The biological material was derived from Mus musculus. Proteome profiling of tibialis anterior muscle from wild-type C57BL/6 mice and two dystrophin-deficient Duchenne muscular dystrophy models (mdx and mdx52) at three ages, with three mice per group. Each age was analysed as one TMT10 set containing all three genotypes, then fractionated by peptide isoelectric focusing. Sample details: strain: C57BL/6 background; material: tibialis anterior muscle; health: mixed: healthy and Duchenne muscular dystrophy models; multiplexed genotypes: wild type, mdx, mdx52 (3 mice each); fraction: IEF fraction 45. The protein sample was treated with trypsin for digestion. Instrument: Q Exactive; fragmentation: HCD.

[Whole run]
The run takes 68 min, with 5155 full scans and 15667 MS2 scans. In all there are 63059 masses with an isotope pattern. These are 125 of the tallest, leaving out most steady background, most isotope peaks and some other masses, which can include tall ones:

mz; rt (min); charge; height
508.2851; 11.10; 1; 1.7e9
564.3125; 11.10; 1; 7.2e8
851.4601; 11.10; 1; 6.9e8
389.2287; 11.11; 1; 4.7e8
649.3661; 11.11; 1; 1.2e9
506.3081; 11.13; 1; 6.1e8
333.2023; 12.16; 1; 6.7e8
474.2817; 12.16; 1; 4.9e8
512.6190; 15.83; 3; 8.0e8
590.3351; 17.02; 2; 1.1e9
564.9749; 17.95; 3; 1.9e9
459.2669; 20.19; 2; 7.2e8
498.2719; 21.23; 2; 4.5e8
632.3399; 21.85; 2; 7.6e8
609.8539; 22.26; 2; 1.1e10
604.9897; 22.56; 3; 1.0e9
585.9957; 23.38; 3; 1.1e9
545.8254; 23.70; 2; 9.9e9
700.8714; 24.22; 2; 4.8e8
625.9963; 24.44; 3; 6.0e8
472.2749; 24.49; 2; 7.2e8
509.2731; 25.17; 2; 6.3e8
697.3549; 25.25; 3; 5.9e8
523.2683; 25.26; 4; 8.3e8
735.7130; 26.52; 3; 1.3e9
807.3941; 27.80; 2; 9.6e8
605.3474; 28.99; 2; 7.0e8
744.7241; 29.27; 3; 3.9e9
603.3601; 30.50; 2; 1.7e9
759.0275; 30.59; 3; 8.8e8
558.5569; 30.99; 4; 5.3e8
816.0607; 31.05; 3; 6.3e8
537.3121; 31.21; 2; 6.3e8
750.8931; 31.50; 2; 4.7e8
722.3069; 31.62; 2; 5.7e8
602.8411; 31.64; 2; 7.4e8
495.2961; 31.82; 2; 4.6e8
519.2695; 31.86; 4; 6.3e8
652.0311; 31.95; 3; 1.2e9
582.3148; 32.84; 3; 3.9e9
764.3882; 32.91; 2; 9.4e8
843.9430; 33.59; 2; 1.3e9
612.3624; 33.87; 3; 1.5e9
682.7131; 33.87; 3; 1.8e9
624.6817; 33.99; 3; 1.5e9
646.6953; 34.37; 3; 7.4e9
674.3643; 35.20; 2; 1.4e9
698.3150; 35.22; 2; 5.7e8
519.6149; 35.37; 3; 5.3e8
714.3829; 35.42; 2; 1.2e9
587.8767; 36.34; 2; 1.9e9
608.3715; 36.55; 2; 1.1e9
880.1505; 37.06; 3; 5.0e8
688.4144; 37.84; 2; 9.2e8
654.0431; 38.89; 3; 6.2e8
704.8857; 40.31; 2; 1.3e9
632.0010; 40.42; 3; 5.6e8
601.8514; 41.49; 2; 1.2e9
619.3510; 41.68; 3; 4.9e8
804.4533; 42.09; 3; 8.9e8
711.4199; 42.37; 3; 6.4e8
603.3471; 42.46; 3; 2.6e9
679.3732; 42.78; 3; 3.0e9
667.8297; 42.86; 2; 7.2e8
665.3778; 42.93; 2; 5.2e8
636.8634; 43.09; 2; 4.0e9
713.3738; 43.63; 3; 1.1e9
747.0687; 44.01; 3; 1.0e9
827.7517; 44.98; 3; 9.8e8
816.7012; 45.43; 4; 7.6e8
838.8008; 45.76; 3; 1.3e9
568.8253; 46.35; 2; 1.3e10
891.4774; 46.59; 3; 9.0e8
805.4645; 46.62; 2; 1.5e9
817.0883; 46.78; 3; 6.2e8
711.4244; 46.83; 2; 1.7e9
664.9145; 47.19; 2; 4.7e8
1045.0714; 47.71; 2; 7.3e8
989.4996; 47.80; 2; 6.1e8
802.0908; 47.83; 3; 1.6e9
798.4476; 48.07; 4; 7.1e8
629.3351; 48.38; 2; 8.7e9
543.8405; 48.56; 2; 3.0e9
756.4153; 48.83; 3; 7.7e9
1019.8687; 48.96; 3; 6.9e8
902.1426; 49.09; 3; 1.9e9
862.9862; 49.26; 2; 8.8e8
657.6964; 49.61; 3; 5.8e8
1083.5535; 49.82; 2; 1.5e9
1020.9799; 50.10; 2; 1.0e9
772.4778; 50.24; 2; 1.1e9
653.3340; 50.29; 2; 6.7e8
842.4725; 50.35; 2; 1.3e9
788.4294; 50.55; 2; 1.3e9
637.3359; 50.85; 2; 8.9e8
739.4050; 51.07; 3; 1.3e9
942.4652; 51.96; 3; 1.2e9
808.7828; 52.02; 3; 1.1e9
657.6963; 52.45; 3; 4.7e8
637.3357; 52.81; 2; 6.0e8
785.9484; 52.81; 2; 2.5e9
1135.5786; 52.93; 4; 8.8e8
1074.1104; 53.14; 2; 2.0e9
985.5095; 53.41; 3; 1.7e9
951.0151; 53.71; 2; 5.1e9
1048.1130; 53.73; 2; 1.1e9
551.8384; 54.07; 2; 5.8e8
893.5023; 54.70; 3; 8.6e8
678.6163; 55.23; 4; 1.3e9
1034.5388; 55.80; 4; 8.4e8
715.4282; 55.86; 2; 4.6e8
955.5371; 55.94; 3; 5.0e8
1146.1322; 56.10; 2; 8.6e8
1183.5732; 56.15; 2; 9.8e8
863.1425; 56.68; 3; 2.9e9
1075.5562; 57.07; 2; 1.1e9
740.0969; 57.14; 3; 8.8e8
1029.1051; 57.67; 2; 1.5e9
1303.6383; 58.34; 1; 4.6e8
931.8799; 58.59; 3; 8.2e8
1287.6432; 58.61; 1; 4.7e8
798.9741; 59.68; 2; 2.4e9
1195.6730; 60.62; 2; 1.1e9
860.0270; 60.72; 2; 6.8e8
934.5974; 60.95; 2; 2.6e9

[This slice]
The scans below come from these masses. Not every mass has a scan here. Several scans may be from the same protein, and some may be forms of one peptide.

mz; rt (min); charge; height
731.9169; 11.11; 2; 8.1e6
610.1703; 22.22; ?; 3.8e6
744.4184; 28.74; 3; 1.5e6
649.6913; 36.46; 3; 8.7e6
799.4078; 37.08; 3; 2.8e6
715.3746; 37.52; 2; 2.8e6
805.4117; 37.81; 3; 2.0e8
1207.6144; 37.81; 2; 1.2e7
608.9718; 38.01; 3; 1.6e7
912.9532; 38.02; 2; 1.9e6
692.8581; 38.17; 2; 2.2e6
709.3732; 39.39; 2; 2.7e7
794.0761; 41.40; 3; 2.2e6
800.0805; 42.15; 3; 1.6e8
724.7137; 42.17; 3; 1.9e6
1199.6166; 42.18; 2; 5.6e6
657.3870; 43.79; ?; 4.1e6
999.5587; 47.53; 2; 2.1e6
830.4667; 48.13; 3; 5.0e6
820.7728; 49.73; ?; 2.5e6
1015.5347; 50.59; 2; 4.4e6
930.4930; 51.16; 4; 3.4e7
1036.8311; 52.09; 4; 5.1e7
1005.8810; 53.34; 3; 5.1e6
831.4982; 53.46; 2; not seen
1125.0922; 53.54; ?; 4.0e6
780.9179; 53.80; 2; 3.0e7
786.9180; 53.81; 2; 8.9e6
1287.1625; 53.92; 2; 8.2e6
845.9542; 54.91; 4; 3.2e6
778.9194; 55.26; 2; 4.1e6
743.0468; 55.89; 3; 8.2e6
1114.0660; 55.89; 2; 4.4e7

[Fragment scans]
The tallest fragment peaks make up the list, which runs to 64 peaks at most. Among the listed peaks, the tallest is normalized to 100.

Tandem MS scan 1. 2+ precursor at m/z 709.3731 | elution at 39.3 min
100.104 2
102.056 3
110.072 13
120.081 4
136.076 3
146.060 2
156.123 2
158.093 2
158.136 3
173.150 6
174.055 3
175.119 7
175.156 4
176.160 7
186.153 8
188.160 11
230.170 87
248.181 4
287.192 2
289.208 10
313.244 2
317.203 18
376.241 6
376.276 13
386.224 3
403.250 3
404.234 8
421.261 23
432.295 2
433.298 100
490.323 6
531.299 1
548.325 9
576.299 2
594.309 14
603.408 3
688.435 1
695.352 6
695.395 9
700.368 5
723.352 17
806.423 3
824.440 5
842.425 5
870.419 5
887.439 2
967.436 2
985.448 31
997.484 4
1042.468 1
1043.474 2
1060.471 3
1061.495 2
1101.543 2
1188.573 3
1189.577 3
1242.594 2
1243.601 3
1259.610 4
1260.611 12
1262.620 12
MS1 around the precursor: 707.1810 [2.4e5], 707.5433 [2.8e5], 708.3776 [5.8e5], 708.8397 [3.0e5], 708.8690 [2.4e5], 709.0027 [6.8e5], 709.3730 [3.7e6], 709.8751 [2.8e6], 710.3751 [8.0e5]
Peaks accounted for:
y1: 376.276
y2: 433.298
y3: 548.325
y4: 695.395
y5: 824.440
y7: 1101.543
b1: 317.203
b2: 404.234
b3: 594.309
b4: 723.352
b5: 870.419
b6: 985.448
b7: 1042.468
y3-NH3: 531.299
y5-H2O: 806.423
y6-NH3: 997.484
b2-H2O: 386.224
b3-H2O: 576.299
b6-H2O: 967.436
a1: 289.208
a2: 376.241
a4: 695.352
a5: 842.425
precursor-H2O^2: 700.368
imm. E: 102.056
imm. F: 120.081
tag ion: 230.170
Best candidate: (+229.16)-SSW(+3.99)EFDGK(+229.16) (0.90)

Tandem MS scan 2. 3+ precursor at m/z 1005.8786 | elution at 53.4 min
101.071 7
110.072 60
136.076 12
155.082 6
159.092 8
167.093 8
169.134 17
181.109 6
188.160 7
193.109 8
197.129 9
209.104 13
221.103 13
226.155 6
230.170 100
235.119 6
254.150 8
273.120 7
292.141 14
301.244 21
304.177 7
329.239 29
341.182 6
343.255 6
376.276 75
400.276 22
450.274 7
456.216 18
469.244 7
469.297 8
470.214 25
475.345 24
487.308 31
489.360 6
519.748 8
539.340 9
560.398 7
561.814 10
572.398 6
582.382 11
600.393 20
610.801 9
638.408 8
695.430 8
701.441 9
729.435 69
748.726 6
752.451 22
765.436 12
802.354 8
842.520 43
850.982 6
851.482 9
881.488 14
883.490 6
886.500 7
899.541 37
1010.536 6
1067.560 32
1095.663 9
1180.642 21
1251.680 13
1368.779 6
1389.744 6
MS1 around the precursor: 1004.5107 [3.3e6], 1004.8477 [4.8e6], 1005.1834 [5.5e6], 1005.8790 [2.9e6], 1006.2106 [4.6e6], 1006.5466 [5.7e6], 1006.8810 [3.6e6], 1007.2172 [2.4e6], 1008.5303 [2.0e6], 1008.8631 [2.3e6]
Peaks accounted for:
y1: 376.276
y2: 475.345
y3: 638.408
y4: 695.430
y5: 752.451
y6: 881.488
y7: 1010.536
y8: 1067.560
y9: 1180.642
y10: 1251.680
b1: 329.239
b2: 400.276
b3: 487.308
b4: 600.393
b5: 729.435
b6: 842.520
b7: 899.541
b9: 1095.663
b3-H2O: 469.297
b4-H2O: 582.382
a1: 301.244
a4: 572.398
a5: 701.441
internal GP: 155.082
internal PV-CO: 169.134
internal HA-CO: 181.109
internal PV: 197.129
internal HA: 209.104
internal GPV: 254.150
internal SGQ: 273.120
internal GPVS: 341.182
internal PVSGQ: 469.244
imm. Q: 101.071
imm. H: 110.072
imm. Y: 136.076
tag ion: 230.170
Best candidate: (+229.16)-VASIEIGPVSGQIM(+15.99)HAIGEEGGYVK(+229.16) (0.99)

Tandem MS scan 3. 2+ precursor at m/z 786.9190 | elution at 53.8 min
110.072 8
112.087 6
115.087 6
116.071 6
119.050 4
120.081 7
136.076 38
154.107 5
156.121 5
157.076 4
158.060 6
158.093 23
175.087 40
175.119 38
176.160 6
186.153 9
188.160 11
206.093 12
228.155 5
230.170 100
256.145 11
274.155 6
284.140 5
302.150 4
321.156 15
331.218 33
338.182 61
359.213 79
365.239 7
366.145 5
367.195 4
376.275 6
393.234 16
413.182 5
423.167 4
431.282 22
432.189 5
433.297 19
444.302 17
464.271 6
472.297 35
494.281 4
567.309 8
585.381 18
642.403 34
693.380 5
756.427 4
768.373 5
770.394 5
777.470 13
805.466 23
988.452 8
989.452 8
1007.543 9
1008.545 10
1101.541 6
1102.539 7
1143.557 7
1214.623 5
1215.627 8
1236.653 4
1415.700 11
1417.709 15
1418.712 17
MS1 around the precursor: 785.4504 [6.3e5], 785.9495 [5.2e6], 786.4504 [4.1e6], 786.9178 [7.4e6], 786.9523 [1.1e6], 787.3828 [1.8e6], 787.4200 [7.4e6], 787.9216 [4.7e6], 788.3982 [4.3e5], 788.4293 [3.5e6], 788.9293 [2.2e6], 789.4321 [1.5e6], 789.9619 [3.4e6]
Peaks accounted for:
y1: 175.119
y2: 338.182
y5: 768.373
y7: 988.452
y8: 1101.541
y9: 1214.623
b1: 359.213
b2: 472.297
b3: 585.381
b4: 642.403
b5: 805.466
b6: 1007.543
y1-NH3: 158.093
y2-NH3: 321.156
a1: 331.218
a2: 444.302
a5: 777.470
internal W(+15.99)V-CO: 274.155
internal W(+15.99)V: 302.150
internal YW(+15.99): 366.145
internal GYW(+15.99): 423.167
imm. R-NH3: 112.087
imm. Y: 136.076
tag ion: 230.170
y7 M+1: 989.452
b6 M+1: 1008.545
y8 M+1: 1102.539
Best candidate: (+229.16)-EILGYW(+15.99)VEYR (0.90)

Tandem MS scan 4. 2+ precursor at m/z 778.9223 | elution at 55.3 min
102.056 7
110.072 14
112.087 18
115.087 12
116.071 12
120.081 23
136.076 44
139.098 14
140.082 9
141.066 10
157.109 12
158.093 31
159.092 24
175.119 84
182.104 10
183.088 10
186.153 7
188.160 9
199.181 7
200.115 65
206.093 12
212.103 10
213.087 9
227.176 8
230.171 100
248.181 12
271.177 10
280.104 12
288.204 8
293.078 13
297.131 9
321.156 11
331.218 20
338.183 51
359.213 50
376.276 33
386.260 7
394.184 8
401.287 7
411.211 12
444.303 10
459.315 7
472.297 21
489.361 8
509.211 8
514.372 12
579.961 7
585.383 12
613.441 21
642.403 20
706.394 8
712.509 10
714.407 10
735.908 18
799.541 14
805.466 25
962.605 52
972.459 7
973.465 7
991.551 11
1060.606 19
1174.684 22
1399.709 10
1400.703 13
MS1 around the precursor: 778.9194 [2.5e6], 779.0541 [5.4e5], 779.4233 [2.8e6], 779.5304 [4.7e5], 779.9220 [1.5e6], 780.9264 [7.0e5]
Relative to scan 3, the neutral mass is about 15.99 Da lighter. Shared peaks include scan 3's b1, b2, b3, b4, b5, y1 and y2. Shifted by that mass: scan 3's b6 to 991.551, y7 to 972.459.
Peaks accounted for:
y1: 175.119
y2: 338.183
y7: 972.459
b1: 359.213
b2: 472.297
b3: 585.383
b4: 642.403
b5: 805.466
b6: 991.551
y1-H2O: 157.109
y1-NH3: 158.093
y2-NH3: 321.156
a1: 331.218
a2: 444.303
imm. E: 102.056
imm. R-NH3: 112.087
imm. Y: 136.076
imm. W: 159.092
tag ion: 230.171
y7 M+1: 973.465
Best candidate: (+229.16)-EILGYWVEYR (0.99)

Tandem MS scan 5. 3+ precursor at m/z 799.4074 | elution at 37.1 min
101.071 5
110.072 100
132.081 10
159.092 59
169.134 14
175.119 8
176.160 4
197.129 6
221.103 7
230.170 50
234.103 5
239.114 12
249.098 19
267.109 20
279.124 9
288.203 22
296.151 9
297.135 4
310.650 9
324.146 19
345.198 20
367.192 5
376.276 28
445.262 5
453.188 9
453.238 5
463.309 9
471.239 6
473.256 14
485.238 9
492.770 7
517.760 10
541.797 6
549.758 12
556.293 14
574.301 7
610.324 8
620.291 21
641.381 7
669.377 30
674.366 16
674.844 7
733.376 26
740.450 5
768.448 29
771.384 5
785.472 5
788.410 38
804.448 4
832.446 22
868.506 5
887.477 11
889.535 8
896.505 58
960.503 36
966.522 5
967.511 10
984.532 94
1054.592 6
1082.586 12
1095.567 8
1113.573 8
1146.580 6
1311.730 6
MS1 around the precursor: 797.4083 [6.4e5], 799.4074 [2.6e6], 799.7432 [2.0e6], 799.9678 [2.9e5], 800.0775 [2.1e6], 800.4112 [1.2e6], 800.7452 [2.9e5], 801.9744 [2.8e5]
Peaks accounted for:
y1: 376.276
y2: 463.309
y5: 674.366
y6: 788.410
y7: 887.477
y8: 984.532
y8^2: 492.770
y9: 1113.573
b1: 345.198
b2: 473.256
b3: 620.291
b4: 733.376
b5: 832.446
b6: 960.503
b7: 1146.580
y6-NH3: 771.384
y8-H2O: 966.522
y8-NH3: 967.511
y9-H2O: 1095.567
b3-CH4SO: 556.293
b4-CH4SO: 669.377
b5-CH4SO: 768.448
b6-CH4SO: 896.505
b7-CH4SO: 1082.586
a2: 445.262
a5: 804.448
internal PV-CO: 169.134
internal PV: 197.129
internal HE-CO: 239.114
internal HE-H2O: 249.098
internal HE: 267.109
internal WH-CO: 296.151
internal WH: 324.146
internal WHE: 453.188
imm. Q: 101.071
imm. H: 110.072
imm. W: 159.092
tag ion: 230.170
Best candidate: (+229.16)-DQM(+15.99)LVQWHEPVND(-18.01)GGSK(+229.16) (0.85); other (0.15)

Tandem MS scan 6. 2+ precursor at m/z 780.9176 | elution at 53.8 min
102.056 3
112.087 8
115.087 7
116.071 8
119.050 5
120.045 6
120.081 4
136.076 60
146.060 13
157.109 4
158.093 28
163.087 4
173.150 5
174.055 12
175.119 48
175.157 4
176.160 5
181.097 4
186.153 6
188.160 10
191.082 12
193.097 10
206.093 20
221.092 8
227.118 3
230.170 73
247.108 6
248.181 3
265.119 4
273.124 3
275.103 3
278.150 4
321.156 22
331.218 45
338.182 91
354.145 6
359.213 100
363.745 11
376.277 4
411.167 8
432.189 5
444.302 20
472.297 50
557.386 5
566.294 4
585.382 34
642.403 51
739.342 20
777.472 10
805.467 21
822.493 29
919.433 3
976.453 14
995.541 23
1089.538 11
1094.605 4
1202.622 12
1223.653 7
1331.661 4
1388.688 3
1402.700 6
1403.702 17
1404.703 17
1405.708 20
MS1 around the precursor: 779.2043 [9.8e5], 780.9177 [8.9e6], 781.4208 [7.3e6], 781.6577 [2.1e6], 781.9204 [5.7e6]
Relative to scan 4, this peptide measures about 3.99 Da heavier. Shared peaks include that scan's b1, b2, b3, b4, b5, y1 and y2. Moved by the same mass: scan 4's b6 to 995.541, y7 to 976.453.
Peaks accounted for:
y1: 175.119
y2: 338.182
y4: 566.294
y6: 919.433
y7: 976.453
y8: 1089.538
y9: 1202.622
b1: 359.213
b2: 472.297
b3: 585.382
b4: 642.403
b5: 805.467
b6: 995.541
b7: 1094.605
b8: 1223.653
y1-H2O: 157.109
y1-NH3: 158.093
y2-NH3: 321.156
y5-NH3: 739.342
a1: 331.218
a2: 444.302
a3: 557.386
a5: 777.472
internal GY-CO: 193.097
internal GY: 221.092
internal YW(+3.99): 354.145
internal GYW(+3.99): 411.167
imm. E: 102.056
imm. R-NH3: 112.087
imm. Y: 136.076
tag ion: 230.170
Best candidate: (+229.16)-EILGYW(+3.99)VEYR (0.90)

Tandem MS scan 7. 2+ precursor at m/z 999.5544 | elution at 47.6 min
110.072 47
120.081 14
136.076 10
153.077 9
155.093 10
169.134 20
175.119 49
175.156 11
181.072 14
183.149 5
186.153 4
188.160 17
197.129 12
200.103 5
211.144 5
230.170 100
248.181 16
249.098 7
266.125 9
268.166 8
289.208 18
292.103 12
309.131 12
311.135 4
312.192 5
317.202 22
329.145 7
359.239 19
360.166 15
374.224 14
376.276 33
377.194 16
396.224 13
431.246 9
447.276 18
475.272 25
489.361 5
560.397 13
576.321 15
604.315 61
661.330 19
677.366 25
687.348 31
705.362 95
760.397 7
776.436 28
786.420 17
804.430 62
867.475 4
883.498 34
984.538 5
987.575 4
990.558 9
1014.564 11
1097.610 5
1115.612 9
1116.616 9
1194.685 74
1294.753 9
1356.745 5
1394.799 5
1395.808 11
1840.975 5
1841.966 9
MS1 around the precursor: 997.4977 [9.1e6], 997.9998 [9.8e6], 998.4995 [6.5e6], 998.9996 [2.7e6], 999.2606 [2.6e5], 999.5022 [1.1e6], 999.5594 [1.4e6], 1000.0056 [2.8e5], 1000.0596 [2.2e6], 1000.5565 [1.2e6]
Peaks accounted for:
y1: 175.119
y3: 359.239
y8: 883.498
y9: 984.538
y11: 1194.685
y13: 1394.799
b1: 317.202
b2: 374.224
b3: 475.272
b4: 604.315
b5: 705.362
b6: 804.430
b8: 1014.564
b9: 1115.612
b5-H2O: 687.348
b6-H2O: 786.420
a1: 289.208
a3: 447.276
a4: 576.321
a5: 677.366
a6: 776.436
precursor-H2O^2: 990.558
internal VP-CO: 169.134
internal PL-CO: 183.149
internal VP: 197.129
internal AQ: 200.103
internal PL: 211.144
internal PVA: 268.166
internal AQE-H2O: 311.135
internal PLT: 312.192
internal AQE: 329.145
internal PVAQ: 396.224
tag ion: 230.170
b9 M+1: 1116.616
Best candidate: (+229.16)-SGTETVPLTPVAQEALR (0.99)

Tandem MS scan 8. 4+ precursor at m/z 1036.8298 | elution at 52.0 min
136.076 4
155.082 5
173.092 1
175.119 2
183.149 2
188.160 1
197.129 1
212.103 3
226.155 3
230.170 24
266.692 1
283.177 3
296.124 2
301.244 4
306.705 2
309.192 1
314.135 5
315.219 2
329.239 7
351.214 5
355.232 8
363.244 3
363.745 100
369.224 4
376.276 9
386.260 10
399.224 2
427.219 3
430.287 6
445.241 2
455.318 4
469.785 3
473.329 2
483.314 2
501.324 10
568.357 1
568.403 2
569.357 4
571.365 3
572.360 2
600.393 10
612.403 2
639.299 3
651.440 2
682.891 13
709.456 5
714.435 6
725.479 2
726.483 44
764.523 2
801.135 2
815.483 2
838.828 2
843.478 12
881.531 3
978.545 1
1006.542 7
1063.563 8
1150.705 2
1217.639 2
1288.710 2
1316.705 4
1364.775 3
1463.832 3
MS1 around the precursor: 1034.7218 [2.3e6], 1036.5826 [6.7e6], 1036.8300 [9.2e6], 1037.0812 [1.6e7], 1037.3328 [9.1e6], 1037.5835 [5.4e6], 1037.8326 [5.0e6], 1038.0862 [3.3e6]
Peaks accounted for:
y1: 376.276
y2^2: 266.692
y3^2: 315.219
y4: 726.483
y4^2: 363.745
y6^2: 469.785
y10: 1364.775
y10^2: 682.891
y18^3: 801.135
y19^3: 838.828
y23^2: 1463.832
b1: 329.239
b2: 430.287
b3: 501.324
b4: 600.393
b5: 714.435
b6: 843.478
b7: 1006.542
b8: 1063.563
b10: 1217.639
b11: 1316.705
y3-NH3: 612.403
y3-NH3^2: 306.705
y4-NH3: 709.456
y4-NH3^2: 355.232
b3-H2O: 483.314
a1: 301.244
a3: 473.329
a6: 815.483
a7: 978.545
a11: 1288.710
internal GP: 155.082
internal TA: 173.092
internal VP: 197.129
internal GPG: 212.103
internal PTD-H2O: 296.124
internal PTD: 314.135
internal PPR: 351.214
internal PTDI: 427.219
internal PK(+229.16): 455.318
internal IPK(+229.16): 568.403
internal PLSEPD: 639.299
internal PK(+229.16)PV: 651.440
internal PK(+229.16)PVL: 764.523
internal PTDIPK(+229.16): 881.531
imm. Y: 136.076
tag ion: 230.170
Best candidate: (+229.16)-VTAVNEYGPGVPTDIPK(+229.16)PVLASDPLSEPDPPRK(+229.16) at M+1 (0.99)

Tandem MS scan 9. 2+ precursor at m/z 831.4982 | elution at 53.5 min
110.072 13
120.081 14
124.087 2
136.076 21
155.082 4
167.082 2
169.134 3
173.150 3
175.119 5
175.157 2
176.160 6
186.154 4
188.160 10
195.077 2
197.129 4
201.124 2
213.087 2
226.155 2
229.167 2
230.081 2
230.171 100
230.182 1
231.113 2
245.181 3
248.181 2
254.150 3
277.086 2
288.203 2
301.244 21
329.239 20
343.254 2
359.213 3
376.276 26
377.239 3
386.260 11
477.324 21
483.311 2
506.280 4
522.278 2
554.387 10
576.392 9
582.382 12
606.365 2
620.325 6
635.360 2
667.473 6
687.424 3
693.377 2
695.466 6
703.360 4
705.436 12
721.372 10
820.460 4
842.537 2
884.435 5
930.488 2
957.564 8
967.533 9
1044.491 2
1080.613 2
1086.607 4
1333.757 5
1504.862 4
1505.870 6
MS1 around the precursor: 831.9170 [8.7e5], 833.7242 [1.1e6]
Peaks accounted for:
y1: 376.276
y2: 477.324
y3: 576.392
y4: 705.436
y5: 820.460
y6: 967.533
y7: 1080.613
y10: 1333.757
b1: 329.239
b2: 386.260
b3: 483.311
b4: 582.382
b5: 695.466
b6: 842.537
b7: 957.564
b8: 1086.607
y4-H2O: 687.424
a1: 301.244
a4: 554.387
a5: 667.473
internal GPV: 254.150
imm. F: 120.081
tag ion: 230.171
Best candidate: (+229.16)-VGPVIFDEVTK(+229.16) (0.99)

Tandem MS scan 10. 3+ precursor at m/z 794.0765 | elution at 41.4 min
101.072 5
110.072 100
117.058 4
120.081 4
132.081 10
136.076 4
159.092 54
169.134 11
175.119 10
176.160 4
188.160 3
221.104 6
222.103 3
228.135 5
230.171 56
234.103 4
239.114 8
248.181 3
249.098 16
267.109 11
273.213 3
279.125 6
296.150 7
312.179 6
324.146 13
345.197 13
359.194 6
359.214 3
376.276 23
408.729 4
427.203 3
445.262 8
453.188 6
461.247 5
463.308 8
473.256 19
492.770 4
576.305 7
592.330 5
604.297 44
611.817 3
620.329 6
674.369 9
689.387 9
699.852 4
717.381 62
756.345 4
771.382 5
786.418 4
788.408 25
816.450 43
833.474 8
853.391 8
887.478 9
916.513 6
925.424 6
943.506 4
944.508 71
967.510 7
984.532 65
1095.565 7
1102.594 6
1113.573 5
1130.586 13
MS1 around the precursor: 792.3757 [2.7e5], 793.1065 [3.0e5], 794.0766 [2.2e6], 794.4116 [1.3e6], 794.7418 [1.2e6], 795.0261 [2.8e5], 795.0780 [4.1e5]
Relative to scan 5, the neutral mass is about 15.99 Da lighter. Shared peaks include that scan's y1, y2, y5, y6, y7, y8, y8^2 and y9. Moved by the same mass: that scan's b3 to 604.297, b4 to 717.381, b5 to 816.450, b6 to 944.508, b7 to 1130.586.
Peaks accounted for:
y1: 376.276
y2: 463.308
y5: 674.369
y6: 788.408
y7: 887.478
y8: 984.532
y8^2: 492.770
y9: 1113.573
b1: 345.197
b2: 473.256
b3: 604.297
b4: 717.381
b5: 816.450
b6: 944.508
b7: 1130.586
y6-NH3: 771.382
y8-NH3: 967.510
y9-H2O: 1095.565
a2: 445.262
a3: 576.305
a4: 689.387
a6: 916.513
a7: 1102.594
internal VQ: 228.135
internal HE-CO: 239.114
internal HE-H2O: 249.098
internal HE: 267.109
internal WH-CO: 296.150
internal WH: 324.146
internal WHE: 453.188
imm. Q: 101.072
imm. H: 110.072
imm. W: 159.092
tag ion: 230.171
Best candidate: (+229.16)-DQMLVQWHEPVND(-18.01)GGSK(+229.16) (0.85); other (0.15)

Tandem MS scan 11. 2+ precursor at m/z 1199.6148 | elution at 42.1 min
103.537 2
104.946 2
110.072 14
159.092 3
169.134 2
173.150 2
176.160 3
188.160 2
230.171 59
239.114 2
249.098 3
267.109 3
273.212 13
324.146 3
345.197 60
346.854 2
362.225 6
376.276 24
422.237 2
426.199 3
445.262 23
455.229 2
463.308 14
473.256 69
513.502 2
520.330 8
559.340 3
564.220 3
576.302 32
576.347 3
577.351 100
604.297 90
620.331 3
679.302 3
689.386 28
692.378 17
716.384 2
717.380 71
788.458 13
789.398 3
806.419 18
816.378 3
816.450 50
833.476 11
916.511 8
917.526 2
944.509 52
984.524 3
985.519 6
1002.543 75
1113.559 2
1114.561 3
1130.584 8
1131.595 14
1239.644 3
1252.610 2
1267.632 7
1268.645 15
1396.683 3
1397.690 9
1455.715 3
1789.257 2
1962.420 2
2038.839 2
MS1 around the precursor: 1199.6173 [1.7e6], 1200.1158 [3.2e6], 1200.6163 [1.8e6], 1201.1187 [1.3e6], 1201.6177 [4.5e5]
Compared with scan 10, this peptide measures about 18.01 Da heavier. Shared peaks include that scan's b2, b3, b4, b5, b6, b7, y1 and y2. Shifted by that mass: that scan's y5 to 692.378, y6 to 806.419, y8 to 1002.543, y9 to 1131.595.
Peaks accounted for:
y1: 376.276
y2: 463.308
y3: 520.330
y4: 577.351
y5: 692.378
y6: 806.419
y8: 1002.543
y9: 1131.595
y10: 1268.645
b1: 345.197
b2: 473.256
b3: 604.297
b4: 717.380
b5: 816.450
b6: 944.509
b7: 1130.584
b9: 1396.683
y4-H2O: 559.340
y6-NH3: 789.398
y8-H2O: 984.524
y8-NH3: 985.519
y9-NH3: 1114.561
b7-NH3: 1113.559
a2: 445.262
a3: 576.302
a4: 689.386
a5: 788.458
a6: 916.511
internal HE-CO: 239.114
internal HE-H2O: 249.098
internal HE: 267.109
internal WH: 324.146
internal PVND: 426.199
imm. H: 110.072
imm. W: 159.092
tag ion: 230.171
Best candidate: (+229.16)-DQMLVQWHEPVNDGGSK(+229.16) (0.99)

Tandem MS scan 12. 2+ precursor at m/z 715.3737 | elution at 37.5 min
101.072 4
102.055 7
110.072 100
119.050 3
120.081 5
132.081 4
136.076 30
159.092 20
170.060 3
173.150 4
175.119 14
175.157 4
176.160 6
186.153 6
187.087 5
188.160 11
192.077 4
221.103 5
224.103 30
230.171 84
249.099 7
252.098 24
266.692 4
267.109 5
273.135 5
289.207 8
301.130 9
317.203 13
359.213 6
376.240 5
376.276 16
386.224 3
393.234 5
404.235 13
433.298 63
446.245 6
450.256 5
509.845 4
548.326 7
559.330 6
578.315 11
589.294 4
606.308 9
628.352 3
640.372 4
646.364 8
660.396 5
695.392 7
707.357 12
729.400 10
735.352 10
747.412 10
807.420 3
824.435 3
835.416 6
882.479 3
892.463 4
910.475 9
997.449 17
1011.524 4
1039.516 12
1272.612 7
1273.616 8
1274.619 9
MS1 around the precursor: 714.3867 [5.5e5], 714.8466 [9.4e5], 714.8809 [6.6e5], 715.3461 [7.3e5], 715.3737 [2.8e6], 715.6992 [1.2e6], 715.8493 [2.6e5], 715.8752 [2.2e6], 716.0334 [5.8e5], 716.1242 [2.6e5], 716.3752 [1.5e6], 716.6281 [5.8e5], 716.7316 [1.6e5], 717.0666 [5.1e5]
Relative to scan 1, the neutral mass is about 12.00 Da heavier. Recurring here: scan 1's b1, b2, y1, y2, y3, y4 and y5. Shifted by that mass: that scan's b3 to 606.308, b4 to 735.352, b6 to 997.449.
Peaks accounted for:
y1: 376.276
y2: 433.298
y3: 548.326
y4: 695.392
y5: 824.435
b1: 317.203
b2: 404.235
b3: 606.308
b4: 735.352
b6: 997.449
b2-H2O: 386.224
a1: 289.207
a2: 376.240
a3: 578.315
a4: 707.357
imm. E: 102.055
imm. F: 120.081
imm. W: 159.092
tag ion: 230.171
Best candidate: (+229.16)-SSW(+15.99)EFDGK(+229.16) (0.90)

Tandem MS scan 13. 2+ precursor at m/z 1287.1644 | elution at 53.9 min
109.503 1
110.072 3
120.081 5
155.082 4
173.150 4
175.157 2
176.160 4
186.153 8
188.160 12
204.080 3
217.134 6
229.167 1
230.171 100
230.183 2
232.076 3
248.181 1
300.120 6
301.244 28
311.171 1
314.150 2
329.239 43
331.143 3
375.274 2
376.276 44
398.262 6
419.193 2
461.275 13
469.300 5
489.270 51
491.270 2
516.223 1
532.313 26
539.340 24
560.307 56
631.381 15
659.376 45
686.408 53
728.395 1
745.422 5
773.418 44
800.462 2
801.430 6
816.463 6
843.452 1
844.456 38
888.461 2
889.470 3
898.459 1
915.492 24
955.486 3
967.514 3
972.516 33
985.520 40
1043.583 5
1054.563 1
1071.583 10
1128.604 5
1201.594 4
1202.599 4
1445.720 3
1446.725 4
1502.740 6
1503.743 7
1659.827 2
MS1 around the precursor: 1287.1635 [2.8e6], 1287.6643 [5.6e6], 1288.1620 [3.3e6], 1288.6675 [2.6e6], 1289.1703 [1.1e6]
Peaks accounted for:
y1: 376.276
y2: 539.340
y3: 686.408
y4: 801.430
y5: 888.461
y6: 985.520
y8: 1201.594
y10: 1445.720
y11: 1502.740
b1: 329.239
b2: 489.270
b3: 560.307
b4: 659.376
b5: 773.418
b6: 844.456
b7: 915.492
b8: 972.516
b9: 1071.583
b10: 1128.604
y6-H2O: 967.514
b7-NH3: 898.459
b8-NH3: 955.486
b9-NH3: 1054.563
a1: 301.244
a2: 461.275
a3: 532.313
a4: 631.381
a5: 745.422
a6: 816.463
a9: 1043.583
internal GP: 155.082
internal C(+57.02)A-CO: 204.080
internal C(+57.02)A: 232.076
internal PSD: 300.120
internal GVGP: 311.171
internal C(+57.02)AV: 331.143
imm. F: 120.081
tag ion: 230.171
y8 M+1: 1202.599
y10 M+1: 1446.725
y11 M+1: 1503.743
Best candidate: (+229.16)-VC(+57.02)AVNAAGVGPFSEPSDFYK(+229.16) (0.99)

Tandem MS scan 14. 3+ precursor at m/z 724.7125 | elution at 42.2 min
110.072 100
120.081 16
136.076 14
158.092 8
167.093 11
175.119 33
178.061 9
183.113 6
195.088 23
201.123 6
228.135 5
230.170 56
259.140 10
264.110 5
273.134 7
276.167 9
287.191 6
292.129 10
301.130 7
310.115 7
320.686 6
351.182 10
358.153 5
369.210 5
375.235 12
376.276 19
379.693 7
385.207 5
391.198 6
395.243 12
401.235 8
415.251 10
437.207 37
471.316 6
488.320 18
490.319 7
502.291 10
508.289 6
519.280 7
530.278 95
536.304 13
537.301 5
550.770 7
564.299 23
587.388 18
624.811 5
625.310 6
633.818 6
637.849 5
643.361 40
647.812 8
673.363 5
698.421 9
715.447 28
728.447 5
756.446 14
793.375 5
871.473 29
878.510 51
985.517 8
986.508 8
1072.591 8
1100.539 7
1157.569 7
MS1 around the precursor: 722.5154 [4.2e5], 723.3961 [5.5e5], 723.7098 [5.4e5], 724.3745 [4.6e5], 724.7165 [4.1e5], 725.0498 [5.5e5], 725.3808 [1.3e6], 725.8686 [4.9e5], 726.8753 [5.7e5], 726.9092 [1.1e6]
Peaks accounted for:
y1: 175.119
y2: 276.167
y3: 375.235
y4: 488.320
y5: 587.388
y6: 715.447
y7: 878.510
y8^2: 508.289
y9: 1072.591
b1: 287.191
b2: 415.251
b3: 530.278
b4: 643.361
b5: 756.446
b6: 871.473
b7: 985.517
b8: 1100.539
b9: 1157.569
b10^2: 647.812
b12^2: 793.375
y1-NH3: 158.092
y2-NH3: 259.140
y6-NH3: 698.421
a5: 728.447
internal GH-CO: 167.093
internal VT-H2O: 183.113
internal GH: 195.088
internal VT: 201.123
internal QV: 228.135
internal HY-CO: 273.134
internal YQ: 292.129
internal HY: 301.130
internal N(+0.98)GH: 310.115
internal GHY: 358.153
internal YQV: 391.198
imm. H: 110.072
imm. Y: 136.076
tag ion: 230.170
Best candidate: (+229.16)-GQDLIDNN(+0.98)GHYQVIVTR (0.95)

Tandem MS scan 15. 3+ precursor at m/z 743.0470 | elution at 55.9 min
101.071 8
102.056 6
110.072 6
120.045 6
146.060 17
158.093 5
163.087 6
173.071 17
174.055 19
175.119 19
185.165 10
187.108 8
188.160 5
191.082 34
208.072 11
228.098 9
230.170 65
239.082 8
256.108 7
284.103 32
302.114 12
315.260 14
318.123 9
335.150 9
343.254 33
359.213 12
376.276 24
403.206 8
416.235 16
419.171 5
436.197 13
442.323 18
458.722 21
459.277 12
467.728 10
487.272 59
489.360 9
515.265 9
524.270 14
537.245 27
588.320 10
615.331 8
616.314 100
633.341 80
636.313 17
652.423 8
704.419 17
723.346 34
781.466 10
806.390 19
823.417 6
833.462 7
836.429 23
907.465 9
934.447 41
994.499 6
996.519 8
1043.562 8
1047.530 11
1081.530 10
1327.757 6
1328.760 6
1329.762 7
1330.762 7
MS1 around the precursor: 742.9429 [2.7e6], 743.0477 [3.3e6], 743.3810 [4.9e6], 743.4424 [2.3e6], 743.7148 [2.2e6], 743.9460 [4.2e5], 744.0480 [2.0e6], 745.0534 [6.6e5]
Peaks accounted for:
y1: 175.119
y2: 335.150
y3: 436.197
y4: 537.245
y5: 636.313
y6: 723.346
y7: 836.429
y8: 907.465
y9: 994.499
y10: 1081.530
b1: 359.213
b2: 416.235
b3: 487.272
b4: 616.314
b5: 806.390
b6: 934.447
b7: 1047.530
y1-NH3: 158.093
y2-NH3: 318.123
y3-NH3: 419.171
a3: 459.277
a4: 588.320
internal VS: 187.108
imm. Q: 101.071
imm. E: 102.056
tag ion: 230.170
Best candidate: (+229.16)-EGAEW(+3.99)QLVSSAISVTTC(+57.02)R (0.90)

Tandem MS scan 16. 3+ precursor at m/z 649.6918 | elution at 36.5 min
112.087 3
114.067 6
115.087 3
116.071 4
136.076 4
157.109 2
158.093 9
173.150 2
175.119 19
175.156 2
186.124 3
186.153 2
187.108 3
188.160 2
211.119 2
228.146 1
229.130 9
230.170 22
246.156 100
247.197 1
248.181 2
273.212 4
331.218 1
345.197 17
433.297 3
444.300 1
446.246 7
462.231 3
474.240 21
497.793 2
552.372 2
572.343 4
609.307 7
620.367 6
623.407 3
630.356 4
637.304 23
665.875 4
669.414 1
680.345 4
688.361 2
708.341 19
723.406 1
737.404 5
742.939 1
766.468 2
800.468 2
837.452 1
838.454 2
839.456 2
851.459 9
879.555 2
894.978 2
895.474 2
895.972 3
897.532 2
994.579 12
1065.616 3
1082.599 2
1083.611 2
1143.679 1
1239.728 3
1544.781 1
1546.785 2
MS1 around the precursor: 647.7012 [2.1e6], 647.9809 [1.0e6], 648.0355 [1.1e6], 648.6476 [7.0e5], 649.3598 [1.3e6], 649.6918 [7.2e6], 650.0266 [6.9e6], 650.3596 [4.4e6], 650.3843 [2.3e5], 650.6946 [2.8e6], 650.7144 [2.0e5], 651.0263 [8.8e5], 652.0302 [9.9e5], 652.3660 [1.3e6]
Peaks accounted for:
y1: 175.119
y2: 246.156
y6: 688.361
y9: 1239.728
y9^2: 620.367
b1: 345.197
b2: 474.240
b3: 637.304
b4: 708.341
b7^2: 630.356
b8^2: 665.875
b9^2: 737.404
b11^2: 851.459
y1-H2O: 157.109
y1-NH3: 158.093
y2-H2O: 228.146
y2-NH3: 229.130
a2: 446.246
a3: 609.307
a4: 680.345
internal PPK(+229.16): 552.372
internal APPK(+229.16): 623.407
internal PK(+229.16)AE(+14.02): 669.414
internal PPK(+229.16)AE(+14.02): 766.468
internal PPK(+229.16)AE(+14.02)L: 879.555
imm. R-NH3: 112.087
imm. Y: 136.076
tag ion: 230.170
Best candidate: (+229.16)-DEYAPPK(+229.16)AE(+14.02)LDAR (0.70); (+229.16)-DEYAPPK(+229.16)AELD(+14.02)AR (0.20)

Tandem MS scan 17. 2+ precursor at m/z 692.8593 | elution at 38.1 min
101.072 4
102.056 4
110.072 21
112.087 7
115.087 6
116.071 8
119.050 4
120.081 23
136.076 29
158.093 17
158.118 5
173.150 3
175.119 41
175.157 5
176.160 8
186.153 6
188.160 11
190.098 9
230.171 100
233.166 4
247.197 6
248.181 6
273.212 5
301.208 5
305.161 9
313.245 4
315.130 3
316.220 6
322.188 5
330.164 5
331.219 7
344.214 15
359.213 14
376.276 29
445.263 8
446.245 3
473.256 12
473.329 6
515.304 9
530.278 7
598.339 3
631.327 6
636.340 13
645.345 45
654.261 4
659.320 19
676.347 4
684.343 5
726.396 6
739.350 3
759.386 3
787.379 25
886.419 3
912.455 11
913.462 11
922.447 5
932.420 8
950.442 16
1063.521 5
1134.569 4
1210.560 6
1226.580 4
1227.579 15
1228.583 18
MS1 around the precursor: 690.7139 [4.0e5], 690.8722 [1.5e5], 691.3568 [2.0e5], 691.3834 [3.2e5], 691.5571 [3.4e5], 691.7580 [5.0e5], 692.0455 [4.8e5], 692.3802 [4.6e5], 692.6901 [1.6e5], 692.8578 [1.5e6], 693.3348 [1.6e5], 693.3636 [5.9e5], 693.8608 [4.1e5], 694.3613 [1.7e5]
Peaks accounted for:
y1: 175.119
y2: 322.188
y4: 598.339
y5: 726.396
y7: 912.455
b1: 344.214
b2: 473.256
b3: 530.278
b4: 659.320
b5: 787.379
b6: 950.442
b7: 1063.521
y1-NH3: 158.093
y2-NH3: 305.161
a1: 316.220
a2: 445.263
a4: 631.327
a5: 759.386
a6: 922.447
precursor-NH3^2: 684.343
internal GEQ: 315.130
imm. Q: 101.072
imm. E: 102.056
imm. R-NH3: 112.087
imm. F: 120.081
imm. Y: 136.076
tag ion: 230.171
y7 M+1: 913.462
Best candidate: (+229.16)-NEGEQYLFR (0.99)

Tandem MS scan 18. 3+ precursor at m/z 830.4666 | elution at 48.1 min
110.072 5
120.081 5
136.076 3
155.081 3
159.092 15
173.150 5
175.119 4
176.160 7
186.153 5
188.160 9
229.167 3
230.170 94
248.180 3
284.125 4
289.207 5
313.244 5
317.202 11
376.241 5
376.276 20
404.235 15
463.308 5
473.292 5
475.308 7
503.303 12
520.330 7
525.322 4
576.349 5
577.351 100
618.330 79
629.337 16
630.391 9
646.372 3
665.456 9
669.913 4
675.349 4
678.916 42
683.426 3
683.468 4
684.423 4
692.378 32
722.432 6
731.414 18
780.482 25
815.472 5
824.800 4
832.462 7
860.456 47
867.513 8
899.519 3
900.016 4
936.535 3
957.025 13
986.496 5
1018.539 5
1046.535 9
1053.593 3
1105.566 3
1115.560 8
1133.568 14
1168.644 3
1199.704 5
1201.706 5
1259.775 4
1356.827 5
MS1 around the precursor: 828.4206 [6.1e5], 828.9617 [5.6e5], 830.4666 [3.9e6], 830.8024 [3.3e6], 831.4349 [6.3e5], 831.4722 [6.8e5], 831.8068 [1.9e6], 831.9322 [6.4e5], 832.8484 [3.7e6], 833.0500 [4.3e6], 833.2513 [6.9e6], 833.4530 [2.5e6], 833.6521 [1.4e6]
Peaks accounted for:
y1: 376.276
y2: 463.308
y3: 520.330
y4: 577.351
y5: 692.378
y6^2: 525.322
y8: 1259.775
y8^2: 630.391
y9: 1356.827
y9^2: 678.916
y10^2: 722.432
y11^2: 815.472
y13^2: 936.535
b1: 317.202
b2: 404.235
b3: 503.303
b4: 618.330
b5: 731.414
b6: 860.456
b7: 1046.535
b8: 1133.568
b12^2: 899.519
b13^2: 957.025
y5-NH3: 675.349
y9-H2O^2: 669.913
b8-H2O: 1115.560
a1: 289.207
a2: 376.241
a3: 475.308
a6: 832.462
a7: 1018.539
a8: 1105.566
internal K(+229.16)D: 473.292
internal PPLK(+229.16): 665.456
internal PLK(+229.16)D: 683.426
internal PPLK(+229.16)D: 780.482
imm. W: 159.092
tag ion: 230.170
b12^2 M+1: 900.016
Best candidate: (+229.16)-SSVDLEWSPPLK(+229.16)DGGSK(+229.16) (0.99)

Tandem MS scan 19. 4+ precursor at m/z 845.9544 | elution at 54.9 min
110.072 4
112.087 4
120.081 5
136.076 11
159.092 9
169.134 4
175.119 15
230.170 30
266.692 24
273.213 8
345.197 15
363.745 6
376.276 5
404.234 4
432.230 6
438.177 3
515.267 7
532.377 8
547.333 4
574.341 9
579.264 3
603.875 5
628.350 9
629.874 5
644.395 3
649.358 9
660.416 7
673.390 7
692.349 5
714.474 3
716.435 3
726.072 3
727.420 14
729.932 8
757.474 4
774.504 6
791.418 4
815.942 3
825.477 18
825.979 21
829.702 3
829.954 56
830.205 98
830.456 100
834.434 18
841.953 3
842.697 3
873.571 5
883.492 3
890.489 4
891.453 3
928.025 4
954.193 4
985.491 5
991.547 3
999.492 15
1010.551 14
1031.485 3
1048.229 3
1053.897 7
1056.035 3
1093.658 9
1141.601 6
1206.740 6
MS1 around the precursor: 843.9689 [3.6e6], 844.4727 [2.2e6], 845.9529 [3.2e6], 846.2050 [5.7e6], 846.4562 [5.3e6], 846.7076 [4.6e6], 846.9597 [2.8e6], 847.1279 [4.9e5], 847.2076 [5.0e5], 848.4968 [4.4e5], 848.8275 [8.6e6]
Peaks accounted for:
y1: 175.119
y2: 532.377
y2^2: 266.692
y4: 774.504
y5: 873.571
y7: 1093.658
y7^2: 547.333
y8: 1206.740
y8^2: 603.875
y9^2: 660.416
y13^2: 825.477
y17^2: 1010.551
y18^3: 726.072
b1: 345.197
b2: 432.230
b3: 579.264
b4: 692.349
b5: 791.418
b6: 890.489
b17^2: 1031.485
y3-NH3: 644.395
y4-NH3: 757.474
b3-CH4SO: 515.267
b4-CH4SO: 628.350
b5-CH4SO: 727.420
a2: 404.234
precursor-CH4SO^4: 829.954
imm. R-NH3: 112.087
imm. Y: 136.076
imm. W: 159.092
tag ion: 230.170
y13^2 M+1: 825.979
precursor-CH4SO^4 M+1: 830.205
precursor-CH4SO^4 M+2: 830.456
Best candidate: (+229.16)-DSM(+15.99)IVVWERPASDGGSEILGYVLEK(+229.16)R (0.99)

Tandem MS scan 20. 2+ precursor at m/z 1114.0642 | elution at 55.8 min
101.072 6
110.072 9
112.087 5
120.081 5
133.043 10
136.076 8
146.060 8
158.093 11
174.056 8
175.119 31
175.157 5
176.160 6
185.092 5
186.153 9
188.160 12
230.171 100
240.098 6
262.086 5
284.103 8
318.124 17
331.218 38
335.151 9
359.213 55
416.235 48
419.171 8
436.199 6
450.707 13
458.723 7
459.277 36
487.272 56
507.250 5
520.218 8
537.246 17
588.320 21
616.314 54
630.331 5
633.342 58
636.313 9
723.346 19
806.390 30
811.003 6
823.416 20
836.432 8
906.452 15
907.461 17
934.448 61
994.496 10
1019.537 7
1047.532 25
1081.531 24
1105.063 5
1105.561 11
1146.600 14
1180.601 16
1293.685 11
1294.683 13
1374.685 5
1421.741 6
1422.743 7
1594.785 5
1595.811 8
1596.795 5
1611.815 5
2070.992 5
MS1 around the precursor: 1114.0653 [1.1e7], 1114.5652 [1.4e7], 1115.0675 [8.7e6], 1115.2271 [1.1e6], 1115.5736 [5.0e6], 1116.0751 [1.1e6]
Same neutral mass as scan 15, at another charge and at about the same time. The peaks in common include scan 15's y3, y4, y5, y6, y7, y8, y9 and y10.
Peaks accounted for:
y1: 175.119
y2: 335.151
y3: 436.199
y4: 537.246
y5: 636.313
y6: 723.346
y7: 836.432
y8: 907.461
y9: 994.496
y10: 1081.531
y11: 1180.601
y12: 1293.685
y13: 1421.741
y14: 1611.815
y16^2: 906.452
b1: 359.213
b2: 416.235
b3: 487.272
b4: 616.314
b5: 806.390
b6: 934.448
b7: 1047.532
b8: 1146.600
y1-NH3: 158.093
y2-NH3: 318.124
y3-NH3: 419.171
y4-NH3: 520.218
y14-NH3: 1594.785
b11-NH3: 1374.685
a1: 331.218
a3: 459.277
a4: 588.320
a7: 1019.537
precursor-H2O^2: 1105.063
precursor-NH3^2: 1105.561
internal TC(+57.02): 262.086
imm. Q: 101.072
imm. R-NH3: 112.087
imm. C(cam): 133.043
tag ion: 230.171
y12 M+1: 1294.683
y13 M+1: 1422.743
Best candidate: (+229.16)-EGAEW(+3.99)QLVSSAISVTTC(+57.02)R (0.90)

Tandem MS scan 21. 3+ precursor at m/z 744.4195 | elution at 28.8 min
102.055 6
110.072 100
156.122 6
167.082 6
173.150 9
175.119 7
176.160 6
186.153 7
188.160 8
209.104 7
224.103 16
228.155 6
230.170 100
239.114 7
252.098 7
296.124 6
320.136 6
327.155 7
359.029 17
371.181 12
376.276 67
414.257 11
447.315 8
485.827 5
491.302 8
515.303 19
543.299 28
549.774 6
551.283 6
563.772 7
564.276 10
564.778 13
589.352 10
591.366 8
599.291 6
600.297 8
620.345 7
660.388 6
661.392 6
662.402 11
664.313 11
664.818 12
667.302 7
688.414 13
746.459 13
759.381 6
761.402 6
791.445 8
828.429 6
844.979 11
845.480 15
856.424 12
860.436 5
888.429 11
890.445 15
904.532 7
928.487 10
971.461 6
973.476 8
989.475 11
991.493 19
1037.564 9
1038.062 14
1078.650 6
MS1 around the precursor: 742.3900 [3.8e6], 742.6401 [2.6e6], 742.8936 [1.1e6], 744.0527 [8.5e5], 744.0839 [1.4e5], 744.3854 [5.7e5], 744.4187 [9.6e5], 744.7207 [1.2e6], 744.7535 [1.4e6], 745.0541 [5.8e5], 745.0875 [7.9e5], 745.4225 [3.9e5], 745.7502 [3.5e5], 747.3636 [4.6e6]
Peaks accounted for:
y1: 376.276
y2: 491.302
y3: 620.345
y5: 1078.650
y8^2: 688.414
y11^2: 844.979
b2: 414.257
b3: 543.299
b6: 856.424
b13^2: 928.487
a3: 515.303
a6: 828.429
imm. E: 102.055
tag ion: 230.170
y11^2 M+1: 845.480
Best candidate: (+229.16)-PSEPSEPTVTK(+229.16)EDK(+229.16) (0.99)

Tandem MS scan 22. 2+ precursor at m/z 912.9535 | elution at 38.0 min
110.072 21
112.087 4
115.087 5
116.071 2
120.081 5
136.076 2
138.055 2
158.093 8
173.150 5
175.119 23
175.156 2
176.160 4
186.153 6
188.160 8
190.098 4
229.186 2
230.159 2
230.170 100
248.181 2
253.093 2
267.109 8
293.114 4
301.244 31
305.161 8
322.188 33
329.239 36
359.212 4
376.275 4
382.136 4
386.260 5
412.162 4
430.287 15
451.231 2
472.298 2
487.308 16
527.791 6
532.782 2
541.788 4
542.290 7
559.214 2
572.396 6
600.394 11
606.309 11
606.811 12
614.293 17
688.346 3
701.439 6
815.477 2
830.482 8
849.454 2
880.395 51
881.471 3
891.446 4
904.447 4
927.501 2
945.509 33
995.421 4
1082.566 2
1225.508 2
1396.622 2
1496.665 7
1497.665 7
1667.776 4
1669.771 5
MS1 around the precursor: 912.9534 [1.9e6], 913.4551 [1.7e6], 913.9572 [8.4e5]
Peaks accounted for:
y1: 175.119
y2: 322.188
y3: 451.231
y4: 614.293
y6: 880.395
y7: 995.421
y9: 1225.508
y12: 1496.665
b1: 329.239
b2: 430.287
b3: 487.308
b4: 600.394
b5: 701.439
b6: 830.482
b7: 945.509
b8: 1082.566
b8^2: 541.788
b9^2: 606.309
y1-NH3: 158.093
y2-NH3: 305.161
b7-H2O: 927.501
b8-H2O^2: 532.782
a1: 301.244
a4: 572.396
precursor-NH3^2: 904.447
internal DH: 253.093
internal HE: 267.109
internal EY: 293.114
internal EDH: 382.136
internal HEYE: 559.214
imm. H: 110.072
imm. R-NH3: 112.087
imm. F: 120.081
imm. Y: 136.076
tag ion: 230.170
b9^2 M+1: 606.811
y12 M+1: 1497.665
Best candidate: (+229.16)-VTGLTEDHEYEFR (0.99)

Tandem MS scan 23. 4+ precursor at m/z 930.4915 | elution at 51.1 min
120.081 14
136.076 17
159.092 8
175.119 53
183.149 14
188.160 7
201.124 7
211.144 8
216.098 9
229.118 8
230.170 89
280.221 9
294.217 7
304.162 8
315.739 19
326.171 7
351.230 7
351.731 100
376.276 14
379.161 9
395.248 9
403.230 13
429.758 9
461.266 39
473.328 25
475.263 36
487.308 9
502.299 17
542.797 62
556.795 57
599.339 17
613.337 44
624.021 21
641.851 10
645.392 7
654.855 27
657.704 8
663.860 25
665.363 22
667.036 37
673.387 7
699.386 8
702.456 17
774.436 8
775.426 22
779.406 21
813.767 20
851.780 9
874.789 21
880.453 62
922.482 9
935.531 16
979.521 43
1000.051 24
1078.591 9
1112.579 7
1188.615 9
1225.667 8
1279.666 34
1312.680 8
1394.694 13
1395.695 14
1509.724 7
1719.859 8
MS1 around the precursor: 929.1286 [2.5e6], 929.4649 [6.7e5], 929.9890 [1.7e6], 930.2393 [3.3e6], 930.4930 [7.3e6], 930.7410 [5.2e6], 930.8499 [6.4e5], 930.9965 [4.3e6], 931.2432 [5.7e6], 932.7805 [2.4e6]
Peaks accounted for:
y1: 175.119
y2: 304.162
y3: 403.230
y4: 502.299
y5: 665.363
y6: 779.406
y7: 880.453
y8: 979.521
y9: 1078.591
y12: 1279.666
y13: 1394.694
y14: 1509.724
y16: 1719.859
b1^2: 294.217
b2: 702.456
b2^2: 351.731
b3^2: 395.248
b4^2: 475.263
b5: 1112.579
b5^2: 556.795
b6: 1225.667
b6^2: 613.337
b7^2: 663.860
b9^2: 935.531
b9^3: 624.021
b10^2: 1000.051
b10^3: 667.036
b11^3: 699.386
b13^3: 775.426
b14^3: 813.767
b16^3: 851.780
b7-H2O^2: 654.855
internal PL-CO: 183.149
internal VT: 201.124
internal PL: 211.144
internal TN: 216.098
internal LD: 229.118
internal PLD: 326.171
internal TNY: 379.161
internal K(+229.16)E: 487.308
internal TWK(+229.16): 645.392
internal WK(+229.16)E: 673.387
internal TWK(+229.16)E: 774.436
imm. Y: 136.076
imm. W: 159.092
tag ion: 230.170
y13 M+1: 1395.695
Best candidate: (+229.16)-K(+229.16)DSC(+57.02)YLTWK(+229.16)EPLDDGGSVVTNYVVER at M+1 (0.99)

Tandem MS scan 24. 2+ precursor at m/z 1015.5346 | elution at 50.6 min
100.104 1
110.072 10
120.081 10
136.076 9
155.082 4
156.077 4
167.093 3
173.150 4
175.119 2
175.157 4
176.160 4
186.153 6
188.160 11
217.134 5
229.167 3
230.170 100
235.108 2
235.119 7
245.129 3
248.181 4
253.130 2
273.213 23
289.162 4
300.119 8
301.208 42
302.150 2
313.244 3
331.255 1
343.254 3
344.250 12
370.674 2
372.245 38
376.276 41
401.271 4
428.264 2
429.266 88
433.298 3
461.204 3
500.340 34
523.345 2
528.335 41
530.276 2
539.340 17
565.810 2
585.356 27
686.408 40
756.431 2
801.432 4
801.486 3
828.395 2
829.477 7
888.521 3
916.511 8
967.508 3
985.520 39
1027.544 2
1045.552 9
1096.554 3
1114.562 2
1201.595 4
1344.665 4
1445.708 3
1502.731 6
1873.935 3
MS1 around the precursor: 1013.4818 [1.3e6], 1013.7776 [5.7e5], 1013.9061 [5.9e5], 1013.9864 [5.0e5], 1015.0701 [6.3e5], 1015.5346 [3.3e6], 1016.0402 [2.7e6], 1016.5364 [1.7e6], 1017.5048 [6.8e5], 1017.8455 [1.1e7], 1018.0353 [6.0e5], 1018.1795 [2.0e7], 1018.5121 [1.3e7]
Relative to scan 13, this peptide measures about 543.26 Da lighter. The peaks in common include that scan's y1, y2, y3, y4, y6, y8, y10 and y11. Moved by the same mass: that scan's b8 to 429.266 (b3 here), b9 to 528.335 (b4 here), b10 to 585.356 (b5 here).
Peaks accounted for:
y1: 376.276
y2: 539.340
y3: 686.408
y4: 801.432
y6: 985.520
y7: 1114.562
y8: 1201.595
y10: 1445.708
y11: 1502.731
b1: 301.208
b2: 372.245
b3: 429.266
b4: 528.335
b5: 585.356
b7: 829.477
b8: 916.511
b9: 1045.552
b12: 1344.665
y6-H2O: 967.508
y7-H2O: 1096.554
b9-H2O: 1027.544
a1: 273.213
a2: 344.250
a3: 401.271
a4: 500.340
a7: 801.486
a8: 888.521
internal GP: 155.082
internal PF-CO: 217.134
internal FS: 235.108
internal PF: 245.129
internal PSD: 300.119
internal GPF: 302.150
internal PFSE: 461.204
imm. F: 120.081
imm. Y: 136.076
tag ion: 230.170
Best candidate: (+229.16)-AAGVGPFSEPSDFYK(+229.16) (0.99)

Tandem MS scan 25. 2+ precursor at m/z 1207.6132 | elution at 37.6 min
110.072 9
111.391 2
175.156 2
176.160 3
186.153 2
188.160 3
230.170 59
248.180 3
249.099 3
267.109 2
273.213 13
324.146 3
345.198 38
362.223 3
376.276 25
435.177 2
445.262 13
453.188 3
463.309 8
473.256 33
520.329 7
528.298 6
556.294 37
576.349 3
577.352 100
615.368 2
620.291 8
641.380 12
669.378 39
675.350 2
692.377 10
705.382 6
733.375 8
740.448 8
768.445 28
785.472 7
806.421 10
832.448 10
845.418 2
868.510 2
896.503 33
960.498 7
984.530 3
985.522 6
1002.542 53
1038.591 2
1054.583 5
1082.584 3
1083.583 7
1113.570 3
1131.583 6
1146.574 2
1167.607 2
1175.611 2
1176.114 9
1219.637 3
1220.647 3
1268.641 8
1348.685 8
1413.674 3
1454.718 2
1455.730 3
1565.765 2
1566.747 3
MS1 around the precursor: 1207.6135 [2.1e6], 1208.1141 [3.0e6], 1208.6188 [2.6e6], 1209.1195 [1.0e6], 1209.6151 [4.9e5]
Against scan 11, the neutral mass is about 16.00 Da heavier. The peaks in common include that scan's y2, y3, y4, y5, y6, y8, y9 and y10. Shifted by that mass: that scan's b3 to 620.291, b4 to 733.375, b5 to 832.448, b6 to 960.498, b7 to 1146.574.
Peaks accounted for:
y1: 376.276
y2: 463.309
y3: 520.329
y4: 577.352
y5: 692.377
y6: 806.421
y8: 1002.542
y9: 1131.583
y10: 1268.641
y11: 1454.718
b1: 345.198
b2: 473.256
b3: 620.291
b4: 733.375
b5: 832.448
b6: 960.498
b7: 1146.574
y5-NH3: 675.350
y8-H2O: 984.530
y8-NH3: 985.522
y9-H2O: 1113.570
y12-NH3: 1565.765
b3-CH4SO: 556.294
b4-CH4SO: 669.378
b5-CH4SO: 768.445
b6-CH4SO: 896.503
b7-CH4SO: 1082.584
b8-CH4SO: 1219.637
b9-CH4SO: 1348.685
a2: 445.262
a4: 705.382
precursor-CH4SO^2: 1175.611
internal HE-H2O: 249.099
internal HE: 267.109
internal WH: 324.146
internal WHE-H2O: 435.177
internal WHE: 453.188
imm. H: 110.072
tag ion: 230.170
b8-CH4SO M+1: 1220.647
y11 M+1: 1455.730
Best candidate: (+229.16)-DQM(+15.99)LVQWHEPVNDGGSK(+229.16) (0.99)

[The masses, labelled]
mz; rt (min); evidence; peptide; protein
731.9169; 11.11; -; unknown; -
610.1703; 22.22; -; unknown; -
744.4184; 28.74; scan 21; (+229.16)-PSEPSEPTVTK(+229.16)EDK(+229.16); Ttn
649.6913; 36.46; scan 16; (+229.16)-DEYAPPK(+229.16)AE(+14.02)LDAR (site uncertain); Ttn
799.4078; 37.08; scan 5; (+229.16)-DQM(+15.99)LVQWHEPVND(-18.01)GGSK(+229.16); Ttn
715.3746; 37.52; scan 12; (+229.16)-SSW(+15.99)EFDGK(+229.16); Ttn
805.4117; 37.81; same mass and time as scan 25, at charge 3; (+229.16)-DQM(+15.99)LVQWHEPVNDGGSK(+229.16); Ttn
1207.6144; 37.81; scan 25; (+229.16)-DQM(+15.99)LVQWHEPVNDGGSK(+229.16); Ttn
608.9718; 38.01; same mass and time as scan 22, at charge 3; (+229.16)-VTGLTEDHEYEFR; Ttn
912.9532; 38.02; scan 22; (+229.16)-VTGLTEDHEYEFR; Ttn
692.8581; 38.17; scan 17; (+229.16)-NEGEQYLFR; Ttn
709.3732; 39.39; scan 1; (+229.16)-SSW(+3.99)EFDGK(+229.16); Ttn
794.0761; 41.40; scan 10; (+229.16)-DQMLVQWHEPVND(-18.01)GGSK(+229.16); Ttn
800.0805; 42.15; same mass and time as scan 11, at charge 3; (+229.16)-DQMLVQWHEPVNDGGSK(+229.16); Ttn
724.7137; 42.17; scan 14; (+229.16)-GQDLIDNN(+0.98)GHYQVIVTR; Ttn
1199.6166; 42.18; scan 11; (+229.16)-DQMLVQWHEPVNDGGSK(+229.16); Ttn
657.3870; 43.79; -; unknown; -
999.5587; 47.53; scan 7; (+229.16)-SGTETVPLTPVAQEALR; Ttn
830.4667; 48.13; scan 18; (+229.16)-SSVDLEWSPPLK(+229.16)DGGSK(+229.16); Ttn
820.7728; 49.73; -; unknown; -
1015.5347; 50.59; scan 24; (+229.16)-AAGVGPFSEPSDFYK(+229.16); Ttn
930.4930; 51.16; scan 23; (+229.16)-K(+229.16)DSC(+57.02)YLTWK(+229.16)EPLDDGGSVVTNYVVER at M+1; Ttn
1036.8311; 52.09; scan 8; (+229.16)-VTAVNEYGPGVPTDIPK(+229.16)PVLASDPLSEPDPPRK(+229.16) at M+1; Ttn
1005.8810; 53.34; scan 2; (+229.16)-VASIEIGPVSGQIM(+15.99)HAIGEEGGYVK(+229.16); Ttn
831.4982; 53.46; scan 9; (+229.16)-VGPVIFDEVTK(+229.16); Ttn
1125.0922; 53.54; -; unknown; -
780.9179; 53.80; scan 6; (+229.16)-EILGYW(+3.99)VEYR; Ttn
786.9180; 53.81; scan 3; (+229.16)-EILGYW(+15.99)VEYR; Ttn
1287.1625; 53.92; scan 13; (+229.16)-VC(+57.02)AVNAAGVGPFSEPSDFYK(+229.16); Ttn
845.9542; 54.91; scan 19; (+229.16)-DSM(+15.99)IVVWERPASDGGSEILGYVLEK(+229.16)R; Ttn
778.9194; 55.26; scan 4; (+229.16)-EILGYWVEYR; Ttn
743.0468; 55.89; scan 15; (+229.16)-EGAEW(+3.99)QLVSSAISVTTC(+57.02)R; Ttn
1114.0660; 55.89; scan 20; (+229.16)-EGAEW(+3.99)QLVSSAISVTTC(+57.02)R; Ttn

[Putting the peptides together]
- Scans 1, 2, 3, 4, 5, 6, 7, 8, 9, 10, 11, 12, 13, 14, 15, 16, 17, 18, 19, 20, 21, 22, 23, 24 and 25: 18 peptides of Titin (Ttn, A2ASS6). These scans cover residues 17631-17638, 18224-18240, 18705-18715, 19112-19137, 20561-20593, 24540-24565, 25669-25681, 26308-26324, 28929-28948, 30828-30840, 31489-31497, 32250-32259, 32556-32573, 32853-32869, 32994-33007, 33351-33375 and 33708-33724 of its 35213 residues.